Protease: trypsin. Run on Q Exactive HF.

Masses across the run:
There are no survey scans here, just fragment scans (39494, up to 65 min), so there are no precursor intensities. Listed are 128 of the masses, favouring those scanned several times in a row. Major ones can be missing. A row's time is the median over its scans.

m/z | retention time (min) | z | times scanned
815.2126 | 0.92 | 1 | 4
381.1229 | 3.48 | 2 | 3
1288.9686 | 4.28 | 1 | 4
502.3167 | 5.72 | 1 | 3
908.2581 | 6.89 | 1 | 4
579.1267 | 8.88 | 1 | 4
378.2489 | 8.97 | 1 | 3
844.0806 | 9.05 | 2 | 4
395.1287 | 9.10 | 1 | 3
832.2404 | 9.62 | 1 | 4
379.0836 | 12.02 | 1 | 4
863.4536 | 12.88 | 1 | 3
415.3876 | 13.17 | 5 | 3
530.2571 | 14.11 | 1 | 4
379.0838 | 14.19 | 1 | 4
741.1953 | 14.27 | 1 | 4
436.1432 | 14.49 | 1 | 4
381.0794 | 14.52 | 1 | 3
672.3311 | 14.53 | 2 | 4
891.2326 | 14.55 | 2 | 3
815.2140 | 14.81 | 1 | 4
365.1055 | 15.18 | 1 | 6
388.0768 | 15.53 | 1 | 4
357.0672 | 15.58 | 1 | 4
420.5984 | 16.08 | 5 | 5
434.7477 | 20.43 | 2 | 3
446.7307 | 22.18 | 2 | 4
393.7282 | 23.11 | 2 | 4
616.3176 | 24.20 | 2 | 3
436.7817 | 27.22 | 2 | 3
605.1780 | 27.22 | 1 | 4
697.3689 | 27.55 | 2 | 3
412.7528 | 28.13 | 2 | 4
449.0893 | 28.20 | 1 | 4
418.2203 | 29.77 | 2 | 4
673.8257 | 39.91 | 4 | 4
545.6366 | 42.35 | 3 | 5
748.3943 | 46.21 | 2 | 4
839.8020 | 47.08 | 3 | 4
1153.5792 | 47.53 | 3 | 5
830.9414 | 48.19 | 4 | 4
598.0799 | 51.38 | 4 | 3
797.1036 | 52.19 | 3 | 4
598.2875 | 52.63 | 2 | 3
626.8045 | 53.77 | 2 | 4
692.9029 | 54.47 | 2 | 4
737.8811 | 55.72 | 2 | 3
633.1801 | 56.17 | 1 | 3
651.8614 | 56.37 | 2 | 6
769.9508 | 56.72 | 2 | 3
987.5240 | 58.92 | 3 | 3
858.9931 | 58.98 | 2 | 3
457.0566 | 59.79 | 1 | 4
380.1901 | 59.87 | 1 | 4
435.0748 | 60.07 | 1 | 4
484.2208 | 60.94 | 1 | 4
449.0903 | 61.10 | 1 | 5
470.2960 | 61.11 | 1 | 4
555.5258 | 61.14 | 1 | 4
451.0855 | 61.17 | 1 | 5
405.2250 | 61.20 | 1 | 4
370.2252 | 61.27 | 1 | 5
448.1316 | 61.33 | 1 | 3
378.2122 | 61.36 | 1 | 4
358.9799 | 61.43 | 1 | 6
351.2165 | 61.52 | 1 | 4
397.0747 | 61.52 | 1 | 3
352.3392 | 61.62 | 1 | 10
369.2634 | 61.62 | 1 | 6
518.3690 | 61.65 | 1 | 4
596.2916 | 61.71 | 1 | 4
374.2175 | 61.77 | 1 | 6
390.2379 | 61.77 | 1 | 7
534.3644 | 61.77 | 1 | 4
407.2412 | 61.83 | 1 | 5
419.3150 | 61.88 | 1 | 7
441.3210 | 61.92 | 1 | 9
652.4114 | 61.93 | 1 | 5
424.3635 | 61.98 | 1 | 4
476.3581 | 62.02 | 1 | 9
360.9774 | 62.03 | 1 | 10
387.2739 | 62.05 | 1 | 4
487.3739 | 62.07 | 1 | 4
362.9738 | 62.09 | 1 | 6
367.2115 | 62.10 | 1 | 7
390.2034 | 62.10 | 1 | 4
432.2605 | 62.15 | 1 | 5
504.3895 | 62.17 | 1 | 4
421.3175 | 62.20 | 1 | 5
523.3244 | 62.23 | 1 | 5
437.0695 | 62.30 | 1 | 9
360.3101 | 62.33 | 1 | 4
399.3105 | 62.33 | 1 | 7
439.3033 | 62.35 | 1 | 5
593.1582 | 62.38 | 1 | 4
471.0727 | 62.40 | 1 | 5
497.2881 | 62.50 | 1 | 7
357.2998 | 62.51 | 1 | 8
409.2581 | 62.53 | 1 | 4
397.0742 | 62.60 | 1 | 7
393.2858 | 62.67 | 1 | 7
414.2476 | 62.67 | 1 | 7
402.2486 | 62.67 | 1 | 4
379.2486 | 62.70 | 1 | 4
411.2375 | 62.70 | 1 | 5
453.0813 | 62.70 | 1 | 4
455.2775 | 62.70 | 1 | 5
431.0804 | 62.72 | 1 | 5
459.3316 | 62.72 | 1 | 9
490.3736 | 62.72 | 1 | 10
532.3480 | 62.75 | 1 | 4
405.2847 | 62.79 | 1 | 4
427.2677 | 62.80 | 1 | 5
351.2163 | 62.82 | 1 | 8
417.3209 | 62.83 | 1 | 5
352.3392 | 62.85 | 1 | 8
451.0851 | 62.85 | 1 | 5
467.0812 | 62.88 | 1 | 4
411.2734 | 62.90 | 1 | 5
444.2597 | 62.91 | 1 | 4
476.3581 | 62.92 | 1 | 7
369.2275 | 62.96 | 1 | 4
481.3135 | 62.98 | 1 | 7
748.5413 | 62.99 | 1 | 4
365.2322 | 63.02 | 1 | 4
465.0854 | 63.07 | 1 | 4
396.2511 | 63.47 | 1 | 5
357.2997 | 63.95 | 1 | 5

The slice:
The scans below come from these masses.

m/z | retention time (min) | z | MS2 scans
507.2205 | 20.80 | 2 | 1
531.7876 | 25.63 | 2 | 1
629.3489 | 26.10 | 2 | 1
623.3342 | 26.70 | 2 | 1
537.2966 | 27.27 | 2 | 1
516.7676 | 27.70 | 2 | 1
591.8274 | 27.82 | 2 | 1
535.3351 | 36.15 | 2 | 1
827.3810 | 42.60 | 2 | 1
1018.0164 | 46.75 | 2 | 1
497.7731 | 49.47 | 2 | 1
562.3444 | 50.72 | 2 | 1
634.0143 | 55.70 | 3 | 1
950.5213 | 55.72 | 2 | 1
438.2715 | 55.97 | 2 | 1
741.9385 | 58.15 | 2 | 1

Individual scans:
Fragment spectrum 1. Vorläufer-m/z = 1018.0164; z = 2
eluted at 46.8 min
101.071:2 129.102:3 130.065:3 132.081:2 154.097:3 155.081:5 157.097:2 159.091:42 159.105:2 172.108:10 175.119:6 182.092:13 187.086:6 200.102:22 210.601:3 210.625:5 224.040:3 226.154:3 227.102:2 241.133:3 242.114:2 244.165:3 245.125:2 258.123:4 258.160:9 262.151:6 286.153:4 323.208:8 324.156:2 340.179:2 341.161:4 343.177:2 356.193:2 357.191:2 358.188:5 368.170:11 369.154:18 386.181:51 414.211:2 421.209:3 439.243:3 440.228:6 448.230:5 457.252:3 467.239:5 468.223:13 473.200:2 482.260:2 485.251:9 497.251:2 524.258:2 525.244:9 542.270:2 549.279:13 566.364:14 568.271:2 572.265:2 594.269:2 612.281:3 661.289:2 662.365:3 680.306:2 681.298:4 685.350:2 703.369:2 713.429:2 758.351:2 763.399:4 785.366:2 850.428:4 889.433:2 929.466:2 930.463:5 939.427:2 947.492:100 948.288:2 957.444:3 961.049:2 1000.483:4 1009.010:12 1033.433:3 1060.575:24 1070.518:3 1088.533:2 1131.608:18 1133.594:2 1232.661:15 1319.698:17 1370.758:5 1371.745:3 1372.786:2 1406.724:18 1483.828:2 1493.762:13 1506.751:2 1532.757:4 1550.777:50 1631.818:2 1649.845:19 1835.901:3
Plausible peptides:
1. QAWVGSSSTALPSTITWSR: 99%
Peak annotations: {"101.071": "a1", "129.102": "int VG-CO", "157.097": "int VG", "159.091": "immonium W", "172.108": "a2", "175.119": "y1", "182.092": "b2-H2O", "200.102": "b2", "245.125": "y2-NH3", "258.123": "int AW", "258.160": "int WV-CO", "262.151": "y2", "286.153": "int WV", "343.177": "int WVG", "357.191": "int AWV", "358.188": "a3", "368.170": "b3-H2O", "369.154": "b3-NH3", "386.181": "b3", "414.211": "int AWVG", "448.230": "y3", "457.252": "a4", "467.239": "b4-H2O", "468.223": "b4-NH3", "485.251": "b4", "524.258": "b5-H2O", "525.244": "b5-NH3", "542.270": "b5", "549.279": "y4", "612.281": "b6-NH3", "662.365": "y5", "763.399": "y6", "930.463": "y8-NH3", "947.492": "y8", "957.444": "b10-H2O", "1009.010": "precursor-H2O++", "1060.575": "y9", "1070.518": "b11-H2O", "1088.533": "b11", "1131.608": "y10", "1232.661": "y11", "1319.698": "y12", "1406.724": "y13", "1493.762": "y14", "1532.757": "y15-H2O", "1550.777": "y15", "1631.818": "y16-H2O", "1649.845": "y16"}

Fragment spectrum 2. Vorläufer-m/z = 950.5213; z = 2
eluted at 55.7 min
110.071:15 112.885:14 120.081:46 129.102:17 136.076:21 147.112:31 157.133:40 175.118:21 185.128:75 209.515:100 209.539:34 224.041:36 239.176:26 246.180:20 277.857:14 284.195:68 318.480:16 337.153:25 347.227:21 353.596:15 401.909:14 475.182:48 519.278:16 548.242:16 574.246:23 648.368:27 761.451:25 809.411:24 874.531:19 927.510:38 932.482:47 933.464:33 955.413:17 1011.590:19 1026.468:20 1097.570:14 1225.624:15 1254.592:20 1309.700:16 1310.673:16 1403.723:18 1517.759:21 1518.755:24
Plausible peptides:
1. ALVVDDQ(deam)FHLLGMITVK: 85%
2. ALVVDDQFHLLGMITVK with an M+1 precursor: 5%
The extra dalton could be deamidation or an isotope peak.
Peak annotations (first sequence): {"110.071": "immonium H", "120.081": "immonium F", "129.102": "y1-H2O", "147.112": "y1", "157.133": "a2", "185.128": "b2", "246.180": "y2", "284.195": "b3", "347.227": "y3", "648.368": "y6", "761.451": "y7", "874.531": "y8", "1011.590": "y9", "1026.468": "b9", "1309.700": "b12", "1517.759": "y13", "1518.755": "y13 isotope"}

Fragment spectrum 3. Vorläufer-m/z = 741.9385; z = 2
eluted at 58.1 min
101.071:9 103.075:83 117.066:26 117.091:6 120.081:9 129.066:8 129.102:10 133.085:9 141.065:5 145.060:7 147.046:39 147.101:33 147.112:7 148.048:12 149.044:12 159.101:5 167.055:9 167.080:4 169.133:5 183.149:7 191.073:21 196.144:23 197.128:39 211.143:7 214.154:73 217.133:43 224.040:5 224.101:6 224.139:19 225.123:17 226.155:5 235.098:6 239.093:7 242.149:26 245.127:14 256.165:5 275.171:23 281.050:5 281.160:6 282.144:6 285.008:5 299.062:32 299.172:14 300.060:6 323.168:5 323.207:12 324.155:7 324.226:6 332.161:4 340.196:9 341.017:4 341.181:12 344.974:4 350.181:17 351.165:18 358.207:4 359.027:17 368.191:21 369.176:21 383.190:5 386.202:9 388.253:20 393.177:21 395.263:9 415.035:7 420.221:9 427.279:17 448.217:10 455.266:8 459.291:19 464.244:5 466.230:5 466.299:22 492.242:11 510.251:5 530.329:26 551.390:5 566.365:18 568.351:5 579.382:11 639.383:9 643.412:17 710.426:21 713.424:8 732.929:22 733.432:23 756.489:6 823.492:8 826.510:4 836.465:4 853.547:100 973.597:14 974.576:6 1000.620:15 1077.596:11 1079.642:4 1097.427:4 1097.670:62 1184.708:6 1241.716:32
Plausible peptides:
1. QLGSPFPLLAAIGAK: 99%
Peak annotations: {"101.071": "a1", "117.066": "int GS-CO", "120.081": "immonium F", "129.066": "int GA", "129.102": "y1-H2O", "145.060": "int GS", "147.112": "y1", "183.149": "int PL-CO", "211.143": "int PL", "214.154": "a2", "217.133": "int PF-CO", "224.139": "b2-H2O", "225.123": "b2-NH3", "242.149": "b2", "245.127": "int PF", "256.165": "int LAA", "275.171": "y3", "281.160": "b3-H2O", "282.144": "b3-NH3", "299.172": "b3", "324.226": "int PLL", "332.161": "int SPF", "358.207": "a4", "368.191": "b4-H2O", "369.176": "b4-NH3", "386.202": "b4", "388.253": "y4", "395.263": "int PLLA", "427.279": "y9++", "455.266": "int PFPL", "459.291": "y5", "466.230": "b5-NH3", "466.299": "int PLLAA", "530.329": "y6", "568.351": "int PFPLL", "579.382": "int PLLAAI", "639.383": "int PFPLLA", "643.412": "y7", "732.929": "precursor-H2O++", "733.432": "precursor-H2O++ isotope", "756.489": "y8", "853.547": "y9", "1000.620": "y10", "1077.596": "b11-H2O", "1097.670": "y11", "1184.708": "y12", "1241.716": "y13"}

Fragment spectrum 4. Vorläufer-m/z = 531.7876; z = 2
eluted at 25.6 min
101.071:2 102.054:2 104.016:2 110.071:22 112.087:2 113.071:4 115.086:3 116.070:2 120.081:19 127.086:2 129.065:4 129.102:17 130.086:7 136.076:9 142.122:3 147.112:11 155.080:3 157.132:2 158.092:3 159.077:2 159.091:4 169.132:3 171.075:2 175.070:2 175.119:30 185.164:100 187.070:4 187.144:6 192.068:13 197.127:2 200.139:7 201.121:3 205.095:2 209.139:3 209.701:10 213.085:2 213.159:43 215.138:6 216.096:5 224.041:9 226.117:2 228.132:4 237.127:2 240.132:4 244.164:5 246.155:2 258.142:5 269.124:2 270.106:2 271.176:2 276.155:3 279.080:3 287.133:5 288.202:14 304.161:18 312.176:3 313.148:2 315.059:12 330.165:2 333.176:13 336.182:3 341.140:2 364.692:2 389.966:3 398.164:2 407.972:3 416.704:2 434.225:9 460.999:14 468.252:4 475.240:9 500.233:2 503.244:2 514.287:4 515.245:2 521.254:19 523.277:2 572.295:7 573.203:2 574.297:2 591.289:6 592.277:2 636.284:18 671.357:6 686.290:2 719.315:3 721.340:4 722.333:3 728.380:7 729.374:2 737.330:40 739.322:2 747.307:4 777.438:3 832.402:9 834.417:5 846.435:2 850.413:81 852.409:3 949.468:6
Plausible peptides:
1. LVLTDSTGEK: 99%
Peak annotations: {"102.054": "immonium E", "129.102": "y1-H2O", "130.086": "y1-NH3", "147.112": "y1", "159.077": "int TG", "185.164": "a2", "187.070": "int GE", "187.144": "int LT-CO", "197.127": "int LT-H2O", "213.159": "b2", "215.138": "int LT", "258.142": "y2-H2O", "276.155": "y2", "330.165": "int LTD", "333.176": "y3", "416.704": "y8-H2O++", "434.225": "y4", "475.240": "y9++", "503.244": "y5-H2O", "521.254": "y5", "523.277": "precursor-NH3++", "636.284": "y6", "719.315": "y7-H2O", "737.330": "y7", "832.402": "y8-H2O", "850.413": "y8", "949.468": "y9"}

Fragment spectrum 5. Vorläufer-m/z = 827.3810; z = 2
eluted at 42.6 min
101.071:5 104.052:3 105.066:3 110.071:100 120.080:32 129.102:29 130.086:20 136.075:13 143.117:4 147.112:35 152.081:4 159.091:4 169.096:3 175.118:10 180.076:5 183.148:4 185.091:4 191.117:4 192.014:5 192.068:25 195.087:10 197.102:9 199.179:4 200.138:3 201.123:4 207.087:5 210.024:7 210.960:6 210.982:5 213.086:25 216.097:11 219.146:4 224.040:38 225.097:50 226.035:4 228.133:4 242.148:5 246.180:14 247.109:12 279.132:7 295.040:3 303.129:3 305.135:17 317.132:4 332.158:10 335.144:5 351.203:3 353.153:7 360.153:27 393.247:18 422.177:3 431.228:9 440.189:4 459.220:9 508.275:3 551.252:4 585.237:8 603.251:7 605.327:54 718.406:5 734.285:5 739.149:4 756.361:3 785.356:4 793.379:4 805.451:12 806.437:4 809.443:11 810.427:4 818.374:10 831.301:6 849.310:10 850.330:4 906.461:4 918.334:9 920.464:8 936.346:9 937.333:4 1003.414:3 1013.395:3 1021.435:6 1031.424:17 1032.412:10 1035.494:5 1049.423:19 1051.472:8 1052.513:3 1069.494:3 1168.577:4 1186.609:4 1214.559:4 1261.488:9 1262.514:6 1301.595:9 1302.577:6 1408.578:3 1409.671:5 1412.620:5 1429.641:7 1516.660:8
Plausible peptides:
1. HSQSYMDSLPDFVK: 99%
Peak annotations: {"101.071": "immonium Q", "104.052": "immonium M", "110.071": "immonium H", "120.080": "immonium F", "129.102": "y1-H2O", "130.086": "y1-NH3", "136.075": "immonium Y", "147.112": "y1", "185.091": "int PD-CO", "197.102": "a2", "201.123": "int SL", "207.087": "b2-H2O", "213.086": "int PD", "216.097": "int SQ", "225.097": "b2", "246.180": "y2", "303.129": "int SQS", "335.144": "b3-H2O", "353.153": "b3", "360.153": "int PDF", "393.247": "y3", "422.177": "b4-H2O", "440.189": "b4", "459.220": "int PDFV", "508.275": "y4", "585.237": "b5-H2O", "603.251": "b5", "605.327": "y5", "718.406": "y6", "734.285": "b6", "805.451": "y7", "818.374": "precursor-H2O++", "831.301": "b7-H2O", "849.310": "b7", "918.334": "b8-H2O", "920.464": "y8", "936.346": "b8", "1021.435": "a9", "1031.424": "b9-H2O", "1032.412": "b9-NH3", "1049.423": "b9", "1214.559": "y10", "1261.488": "b11", "1301.595": "y11", "1408.578": "b12", "1412.620": "y12-NH3", "1429.641": "y12", "1516.660": "y13"}

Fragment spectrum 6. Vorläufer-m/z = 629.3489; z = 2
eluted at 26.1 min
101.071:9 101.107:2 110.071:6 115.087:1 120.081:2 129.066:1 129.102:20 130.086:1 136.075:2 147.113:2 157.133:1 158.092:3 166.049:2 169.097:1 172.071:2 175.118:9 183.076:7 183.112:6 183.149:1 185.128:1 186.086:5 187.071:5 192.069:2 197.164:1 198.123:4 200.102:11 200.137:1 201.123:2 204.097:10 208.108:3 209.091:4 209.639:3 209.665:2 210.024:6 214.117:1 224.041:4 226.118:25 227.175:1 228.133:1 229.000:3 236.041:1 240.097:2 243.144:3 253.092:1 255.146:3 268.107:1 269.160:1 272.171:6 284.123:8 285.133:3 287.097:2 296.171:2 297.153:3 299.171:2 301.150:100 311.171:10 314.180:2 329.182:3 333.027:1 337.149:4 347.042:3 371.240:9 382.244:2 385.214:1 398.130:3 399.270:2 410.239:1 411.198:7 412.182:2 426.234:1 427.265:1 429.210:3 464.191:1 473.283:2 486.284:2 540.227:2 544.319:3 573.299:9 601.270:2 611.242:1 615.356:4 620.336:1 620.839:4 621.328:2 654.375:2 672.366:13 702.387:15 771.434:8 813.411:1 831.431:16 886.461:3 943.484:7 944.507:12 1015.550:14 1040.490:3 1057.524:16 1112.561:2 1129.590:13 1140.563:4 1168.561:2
Plausible peptides:
1. KNALESAALNAR: 99%
Peak annotations: {"101.107": "a1", "158.092": "y1-NH3", "175.118": "y1", "226.118": "b2-NH3", "243.144": "b2", "296.171": "b3-H2O", "297.153": "b3-NH3", "299.171": "int NAL", "314.180": "b3", "399.270": "a4", "410.239": "b4-NH3", "427.265": "b4", "473.283": "y4", "544.319": "y5", "615.356": "y6", "620.336": "precursor-H2O++", "620.839": "precursor-NH3++", "702.387": "y7", "813.411": "y8-H2O", "831.431": "y8", "944.507": "y9", "1015.550": "y10", "1112.561": "y11-NH3", "1129.590": "y11"}
Likely co-fragmented peptide: AQNGDVVSDVPR, charge 2, m/z 628.81; its peaks: b2 200.102, y2 272.171, y3 371.240, y5 573.299, y6 672.366, y7 771.434, y8 886.461, y9 943.484, y10 1057.524

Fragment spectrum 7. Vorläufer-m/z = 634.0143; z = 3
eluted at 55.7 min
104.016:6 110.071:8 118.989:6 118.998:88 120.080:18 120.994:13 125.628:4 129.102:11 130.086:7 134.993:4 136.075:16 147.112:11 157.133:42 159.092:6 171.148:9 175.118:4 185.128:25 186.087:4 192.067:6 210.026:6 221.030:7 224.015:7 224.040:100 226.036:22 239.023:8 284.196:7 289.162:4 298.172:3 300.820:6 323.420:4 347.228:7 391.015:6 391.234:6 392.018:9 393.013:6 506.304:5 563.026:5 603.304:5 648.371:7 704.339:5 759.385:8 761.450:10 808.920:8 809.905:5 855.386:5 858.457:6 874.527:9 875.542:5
Same neutral mass as scan 2, at another charge and at about the same time. Recurring here: that scan's b2, b3, y1, y3, y6 and y7.
Plausible peptides:
1. ALVVDDQ(deam)FHLLGMITVK: 95%
Peak annotations: {"110.071": "immonium H", "120.080": "immonium F", "129.102": "y1-H2O", "130.086": "y1-NH3", "147.112": "y1", "157.133": "a2", "185.128": "b2", "284.196": "b3", "347.228": "y3", "506.304": "y9++", "648.371": "y6", "759.385": "y13++", "761.450": "y7", "808.920": "y14++", "858.457": "y15++"}

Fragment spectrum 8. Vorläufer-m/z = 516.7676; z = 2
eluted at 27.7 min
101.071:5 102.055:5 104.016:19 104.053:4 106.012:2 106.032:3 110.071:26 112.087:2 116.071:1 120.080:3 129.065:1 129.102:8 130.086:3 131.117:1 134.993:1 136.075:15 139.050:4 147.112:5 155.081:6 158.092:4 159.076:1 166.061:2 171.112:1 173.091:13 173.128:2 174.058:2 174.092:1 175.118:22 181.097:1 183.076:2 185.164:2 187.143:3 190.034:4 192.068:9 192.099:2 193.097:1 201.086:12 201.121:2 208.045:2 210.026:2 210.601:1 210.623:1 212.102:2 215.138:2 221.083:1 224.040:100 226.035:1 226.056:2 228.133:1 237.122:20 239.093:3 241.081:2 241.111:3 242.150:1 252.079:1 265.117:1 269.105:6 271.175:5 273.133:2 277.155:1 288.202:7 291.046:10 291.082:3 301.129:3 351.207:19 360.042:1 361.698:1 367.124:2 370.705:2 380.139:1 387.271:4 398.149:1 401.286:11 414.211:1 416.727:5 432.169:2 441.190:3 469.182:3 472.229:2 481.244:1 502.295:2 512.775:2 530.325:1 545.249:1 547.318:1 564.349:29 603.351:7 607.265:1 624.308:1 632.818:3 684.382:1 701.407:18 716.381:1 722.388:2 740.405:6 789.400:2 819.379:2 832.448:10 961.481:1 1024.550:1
Plausible peptides:
1. AEMHYILR: 99%
Peak annotations: {"102.055": "immonium E", "104.053": "immonium M", "110.071": "immonium H", "112.087": "immonium R-NH3", "136.075": "immonium Y", "158.092": "y1-NH3", "173.091": "a2", "175.118": "y1", "183.076": "b2-H2O", "201.086": "b2", "271.175": "y2-NH3", "288.202": "y2", "351.207": "y5++", "380.139": "int EMH-H2O", "398.149": "int EMH", "401.286": "y3", "414.211": "int HYI", "416.727": "y6++", "432.169": "int MHY", "441.190": "a4", "469.182": "b4", "481.244": "y7++", "545.249": "int MHYI", "547.318": "y4-NH3", "564.349": "y4", "684.382": "y5-NH3", "701.407": "y5", "832.448": "y6", "961.481": "y7"}
Likely co-fragmented peptide: TYQEGNLHTDVLR, charge 3, m/z 515.93; its peaks: b2 265.117, y3 387.271, y4 502.295, y6 740.405, y9 1024.550

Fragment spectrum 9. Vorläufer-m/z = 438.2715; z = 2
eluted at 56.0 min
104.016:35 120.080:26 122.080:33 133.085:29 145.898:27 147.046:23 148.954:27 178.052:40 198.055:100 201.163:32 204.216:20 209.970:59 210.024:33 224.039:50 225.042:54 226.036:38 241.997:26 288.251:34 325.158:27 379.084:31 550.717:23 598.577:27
Plausible peptides: none found

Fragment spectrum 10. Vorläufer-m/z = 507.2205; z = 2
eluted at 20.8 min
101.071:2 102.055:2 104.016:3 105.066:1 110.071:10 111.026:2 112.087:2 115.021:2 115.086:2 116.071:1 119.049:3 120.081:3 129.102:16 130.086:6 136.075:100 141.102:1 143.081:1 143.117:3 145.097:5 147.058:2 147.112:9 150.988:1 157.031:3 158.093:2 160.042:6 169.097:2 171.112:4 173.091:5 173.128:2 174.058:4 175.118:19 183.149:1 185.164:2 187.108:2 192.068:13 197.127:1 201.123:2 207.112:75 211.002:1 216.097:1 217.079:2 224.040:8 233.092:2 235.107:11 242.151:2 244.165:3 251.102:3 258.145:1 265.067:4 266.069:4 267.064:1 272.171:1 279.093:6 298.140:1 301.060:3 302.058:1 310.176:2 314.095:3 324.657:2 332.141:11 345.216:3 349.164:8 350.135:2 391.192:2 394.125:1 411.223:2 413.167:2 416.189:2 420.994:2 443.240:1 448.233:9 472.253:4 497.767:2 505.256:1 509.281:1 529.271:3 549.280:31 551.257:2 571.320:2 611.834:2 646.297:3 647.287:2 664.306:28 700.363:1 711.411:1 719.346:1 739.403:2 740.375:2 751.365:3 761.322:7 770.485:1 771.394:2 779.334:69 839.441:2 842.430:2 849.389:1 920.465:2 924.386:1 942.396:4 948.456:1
Plausible peptides:
1. AYDDTVC[+71.0371]R: 90%
Peak annotations: {"112.087": "immonium R-NH3", "136.075": "immonium Y", "158.093": "y1-NH3", "173.128": "int TV-CO", "175.118": "y1", "201.123": "int TV", "207.112": "a2", "235.107": "b2", "332.141": "y2-NH3", "349.164": "y2", "350.135": "b3", "394.125": "int YDD", "448.233": "y3", "549.280": "y4", "646.297": "y5-H2O", "664.306": "y5", "761.322": "y6-H2O", "779.334": "y6", "924.386": "y7-H2O", "942.396": "y7"}

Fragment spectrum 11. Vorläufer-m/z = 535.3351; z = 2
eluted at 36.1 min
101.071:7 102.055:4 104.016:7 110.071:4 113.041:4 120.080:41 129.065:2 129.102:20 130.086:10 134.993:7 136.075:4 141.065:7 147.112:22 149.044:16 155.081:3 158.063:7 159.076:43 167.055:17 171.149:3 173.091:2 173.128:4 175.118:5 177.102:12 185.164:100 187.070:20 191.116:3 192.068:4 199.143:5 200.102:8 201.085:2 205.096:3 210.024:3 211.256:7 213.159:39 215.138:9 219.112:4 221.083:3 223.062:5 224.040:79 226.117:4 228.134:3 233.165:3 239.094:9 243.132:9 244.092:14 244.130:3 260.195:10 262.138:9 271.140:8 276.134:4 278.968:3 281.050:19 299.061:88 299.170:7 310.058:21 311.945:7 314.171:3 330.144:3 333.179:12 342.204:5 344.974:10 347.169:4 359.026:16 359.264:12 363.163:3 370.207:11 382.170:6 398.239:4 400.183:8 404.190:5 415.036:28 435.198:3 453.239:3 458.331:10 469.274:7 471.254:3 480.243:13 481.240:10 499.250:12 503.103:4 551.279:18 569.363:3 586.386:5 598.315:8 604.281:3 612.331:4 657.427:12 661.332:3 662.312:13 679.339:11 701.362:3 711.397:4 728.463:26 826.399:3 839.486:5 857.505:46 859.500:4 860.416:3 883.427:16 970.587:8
Plausible peptides:
1. VLEAAQVVLK: 99%
Peak annotations: {"101.071": "immonium Q", "102.055": "immonium E", "129.102": "y1-H2O", "130.086": "y1-NH3", "147.112": "y1", "185.164": "a2", "213.159": "b2", "260.195": "y2", "271.140": "int AAQ", "299.170": "int AQV", "314.171": "int LEA", "342.204": "b3", "359.264": "y3", "370.207": "int AAQV", "398.239": "int AQVV", "400.183": "int EAAQ", "458.331": "y4", "569.363": "y5-NH3", "586.386": "y5", "612.331": "b6", "657.427": "y6", "711.397": "b7", "728.463": "y7", "857.505": "y8", "970.587": "y9"}
Likely co-fragmented peptide: DAGFQAFADK, charge 2, m/z 535.25; its peaks: b2 187.070, b3 244.092, y2 262.138, y4 480.243, y5 551.279, y6 679.339, y8 883.427

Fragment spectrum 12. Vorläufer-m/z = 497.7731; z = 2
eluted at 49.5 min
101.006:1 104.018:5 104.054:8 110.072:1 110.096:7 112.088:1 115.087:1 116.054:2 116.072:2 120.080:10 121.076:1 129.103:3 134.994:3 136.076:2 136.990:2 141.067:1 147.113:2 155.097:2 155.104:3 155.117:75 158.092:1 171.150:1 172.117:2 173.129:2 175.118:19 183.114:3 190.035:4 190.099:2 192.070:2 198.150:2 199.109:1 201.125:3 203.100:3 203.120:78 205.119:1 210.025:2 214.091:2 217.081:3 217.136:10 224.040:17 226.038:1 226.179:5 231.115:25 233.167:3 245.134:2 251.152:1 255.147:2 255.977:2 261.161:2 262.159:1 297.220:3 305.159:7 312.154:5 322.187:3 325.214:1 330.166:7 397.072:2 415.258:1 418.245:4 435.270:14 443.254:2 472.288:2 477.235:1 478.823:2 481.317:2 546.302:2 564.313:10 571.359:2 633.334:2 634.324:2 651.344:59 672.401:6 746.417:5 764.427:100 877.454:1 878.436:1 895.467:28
Plausible peptides:
1. VMLSELFR: 99%
Peak annotations: {"104.054": "immonium M", "112.088": "immonium R-NH3", "120.080": "immonium F", "158.092": "y1-NH3", "173.129": "int LS-CO", "175.118": "y1", "183.114": "int LS-H2O", "201.125": "int LS", "203.120": "a2", "217.081": "int SE", "231.115": "b2", "261.161": "int LF", "305.159": "y2-NH3", "312.154": "int LSE-H2O", "322.187": "y2", "330.166": "int LSE", "418.245": "y3-NH3", "435.270": "y3", "477.235": "int SELF", "546.302": "y4-H2O", "564.313": "y4", "633.334": "y5-H2O", "651.344": "y5", "746.417": "y6-H2O", "764.427": "y6", "877.454": "y7-H2O", "878.436": "y7-NH3", "895.467": "y7"}

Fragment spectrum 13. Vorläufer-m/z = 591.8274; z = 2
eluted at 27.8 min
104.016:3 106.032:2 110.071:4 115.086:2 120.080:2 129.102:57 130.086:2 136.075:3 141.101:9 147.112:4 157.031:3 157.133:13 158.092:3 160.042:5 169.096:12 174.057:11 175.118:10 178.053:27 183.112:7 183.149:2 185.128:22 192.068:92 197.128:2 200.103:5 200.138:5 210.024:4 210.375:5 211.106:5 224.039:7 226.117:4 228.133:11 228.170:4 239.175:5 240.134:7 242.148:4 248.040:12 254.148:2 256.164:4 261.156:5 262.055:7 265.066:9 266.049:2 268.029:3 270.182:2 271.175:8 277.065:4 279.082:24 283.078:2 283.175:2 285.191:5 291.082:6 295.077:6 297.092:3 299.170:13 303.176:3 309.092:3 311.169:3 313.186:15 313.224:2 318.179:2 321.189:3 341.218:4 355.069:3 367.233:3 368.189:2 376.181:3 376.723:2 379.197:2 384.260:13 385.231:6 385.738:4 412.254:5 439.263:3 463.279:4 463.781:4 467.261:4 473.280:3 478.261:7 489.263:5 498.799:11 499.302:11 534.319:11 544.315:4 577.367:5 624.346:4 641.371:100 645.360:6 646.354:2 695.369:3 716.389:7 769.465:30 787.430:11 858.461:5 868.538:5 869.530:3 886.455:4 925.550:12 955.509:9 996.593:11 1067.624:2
Plausible peptides:
1. LNPAAAGVIDNK: 90%
Peak annotations: {"129.102": "y1-H2O", "130.086": "y1-NH3", "147.112": "y1", "200.138": "a2", "211.106": "b2-NH3", "228.133": "b2", "261.156": "y2", "376.181": "y3", "379.197": "b4-NH3", "439.263": "a5", "467.261": "b5", "478.261": "y10++", "489.263": "y4", "645.360": "y6", "716.389": "y7", "787.430": "y8", "858.461": "y9", "955.509": "y10"}

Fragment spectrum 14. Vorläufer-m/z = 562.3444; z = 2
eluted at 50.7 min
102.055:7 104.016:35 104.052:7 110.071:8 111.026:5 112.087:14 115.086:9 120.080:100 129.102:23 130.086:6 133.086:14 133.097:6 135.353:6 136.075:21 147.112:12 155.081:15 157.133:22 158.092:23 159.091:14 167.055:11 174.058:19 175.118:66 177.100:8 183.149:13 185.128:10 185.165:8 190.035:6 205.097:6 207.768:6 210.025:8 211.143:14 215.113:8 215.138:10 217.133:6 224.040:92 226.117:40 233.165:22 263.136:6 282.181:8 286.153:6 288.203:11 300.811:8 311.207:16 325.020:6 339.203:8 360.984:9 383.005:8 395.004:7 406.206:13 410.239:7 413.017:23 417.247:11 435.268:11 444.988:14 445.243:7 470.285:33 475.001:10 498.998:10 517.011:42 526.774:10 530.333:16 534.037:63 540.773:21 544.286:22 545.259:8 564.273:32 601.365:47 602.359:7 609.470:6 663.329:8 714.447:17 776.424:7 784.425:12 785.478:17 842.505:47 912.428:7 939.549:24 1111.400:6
Plausible peptides:
1. ALPGAIALLER: 99%
Peak annotations: {"102.055": "immonium E", "112.087": "immonium R-NH3", "157.133": "a2", "158.092": "y1-NH3", "175.118": "y1", "185.128": "b2", "226.117": "int PGA", "282.181": "b3", "286.153": "y2-H2O", "311.207": "a4", "339.203": "b4", "410.239": "b5", "417.247": "y3", "470.285": "y9++", "530.333": "y4", "601.365": "y5", "714.447": "y6", "785.478": "y7", "842.505": "y8", "939.549": "y9"}

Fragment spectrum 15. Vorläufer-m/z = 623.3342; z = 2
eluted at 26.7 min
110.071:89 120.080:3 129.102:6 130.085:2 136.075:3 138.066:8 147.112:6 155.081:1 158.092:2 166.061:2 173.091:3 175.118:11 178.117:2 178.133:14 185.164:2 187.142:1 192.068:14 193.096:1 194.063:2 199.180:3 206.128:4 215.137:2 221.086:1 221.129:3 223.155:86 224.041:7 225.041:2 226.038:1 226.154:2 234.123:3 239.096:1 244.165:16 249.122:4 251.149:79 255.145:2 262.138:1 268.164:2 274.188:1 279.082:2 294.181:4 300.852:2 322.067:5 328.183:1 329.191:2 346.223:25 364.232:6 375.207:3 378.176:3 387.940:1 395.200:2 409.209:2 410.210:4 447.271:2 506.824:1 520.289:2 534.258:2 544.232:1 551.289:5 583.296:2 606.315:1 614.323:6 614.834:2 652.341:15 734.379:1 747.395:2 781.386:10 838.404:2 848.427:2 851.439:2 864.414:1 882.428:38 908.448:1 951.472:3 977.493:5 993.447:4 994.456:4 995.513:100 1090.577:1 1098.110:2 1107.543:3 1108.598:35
Plausible peptides:
1. HLLTETGVGYR: 90%
2. HLITETGVGYR: 10%
The I/L forms fit the peaks equally well.
Peak annotations (first sequence): {"110.071": "immonium H", "136.075": "immonium Y", "158.092": "y1-NH3", "175.118": "y1", "187.142": "int LT-CO", "215.137": "int LT", "223.155": "a2", "251.149": "b2", "346.223": "b3-H2O", "364.232": "b3", "378.176": "y3-NH3", "395.200": "y3", "447.271": "b4-H2O", "534.258": "y5-NH3", "551.289": "y5", "614.323": "precursor-H2O++", "652.341": "y6", "734.379": "b7-H2O", "781.386": "y7", "864.414": "y8-H2O", "882.428": "y8", "977.493": "y9-H2O", "995.513": "y9", "1090.577": "y10-H2O", "1108.598": "y10"}

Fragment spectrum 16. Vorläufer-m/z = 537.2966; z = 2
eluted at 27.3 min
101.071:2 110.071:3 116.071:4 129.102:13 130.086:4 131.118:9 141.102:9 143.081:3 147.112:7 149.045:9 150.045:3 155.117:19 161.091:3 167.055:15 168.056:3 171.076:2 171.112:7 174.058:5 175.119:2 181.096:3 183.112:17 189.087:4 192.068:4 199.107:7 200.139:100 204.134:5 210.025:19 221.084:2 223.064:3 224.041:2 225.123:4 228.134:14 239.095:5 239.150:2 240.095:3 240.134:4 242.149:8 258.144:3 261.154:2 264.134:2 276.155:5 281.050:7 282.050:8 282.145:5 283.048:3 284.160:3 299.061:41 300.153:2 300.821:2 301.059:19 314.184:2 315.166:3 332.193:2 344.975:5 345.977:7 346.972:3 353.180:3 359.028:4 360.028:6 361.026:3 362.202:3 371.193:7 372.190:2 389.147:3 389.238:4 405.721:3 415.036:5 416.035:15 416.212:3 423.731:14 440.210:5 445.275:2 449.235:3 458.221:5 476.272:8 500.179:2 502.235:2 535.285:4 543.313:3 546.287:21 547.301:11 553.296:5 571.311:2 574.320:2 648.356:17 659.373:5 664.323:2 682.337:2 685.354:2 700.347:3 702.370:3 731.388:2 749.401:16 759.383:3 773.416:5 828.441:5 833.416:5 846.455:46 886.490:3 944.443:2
Plausible peptides:
1. NIPTTASLEK: 99%
Peak annotations: {"129.102": "y1-H2O", "130.086": "y1-NH3", "147.112": "y1", "200.139": "a2", "228.134": "b2", "258.144": "y2-H2O", "276.155": "y2", "282.145": "int PTT-H2O", "300.153": "int PTT", "371.193": "int PTTA", "389.238": "y3", "423.731": "y8++", "458.221": "int PTTAS", "476.272": "y4", "547.301": "y5", "571.311": "int PTTASL", "648.356": "y6", "685.354": "b7", "731.388": "y7-H2O", "749.401": "y7", "828.441": "y8-H2O", "846.455": "y8"}

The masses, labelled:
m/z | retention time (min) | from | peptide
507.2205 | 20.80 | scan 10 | AYDDTVC[+71.0371]R
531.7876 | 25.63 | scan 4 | LVLTDSTGEK
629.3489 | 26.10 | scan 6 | KNALESAALNAR
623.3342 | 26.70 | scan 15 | HLLTETGVGYR
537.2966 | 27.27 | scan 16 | NIPTTASLEK
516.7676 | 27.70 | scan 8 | AEMHYILR
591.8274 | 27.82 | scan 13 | LNPAAAGVIDNK
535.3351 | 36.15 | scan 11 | VLEAAQVVLK
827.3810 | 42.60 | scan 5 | HSQSYMDSLPDFVK
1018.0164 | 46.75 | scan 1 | QAWVGSSSTALPSTITWSR
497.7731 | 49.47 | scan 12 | VMLSELFR
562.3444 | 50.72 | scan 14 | ALPGAIALLER
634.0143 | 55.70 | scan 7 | ALVVDDQ(deam)FHLLGMITVK
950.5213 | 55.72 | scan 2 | ALVVDDQ(deam)FHLLGMITVK
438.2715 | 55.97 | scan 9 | unassigned
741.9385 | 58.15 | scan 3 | QLGSPFPLLAAIGAK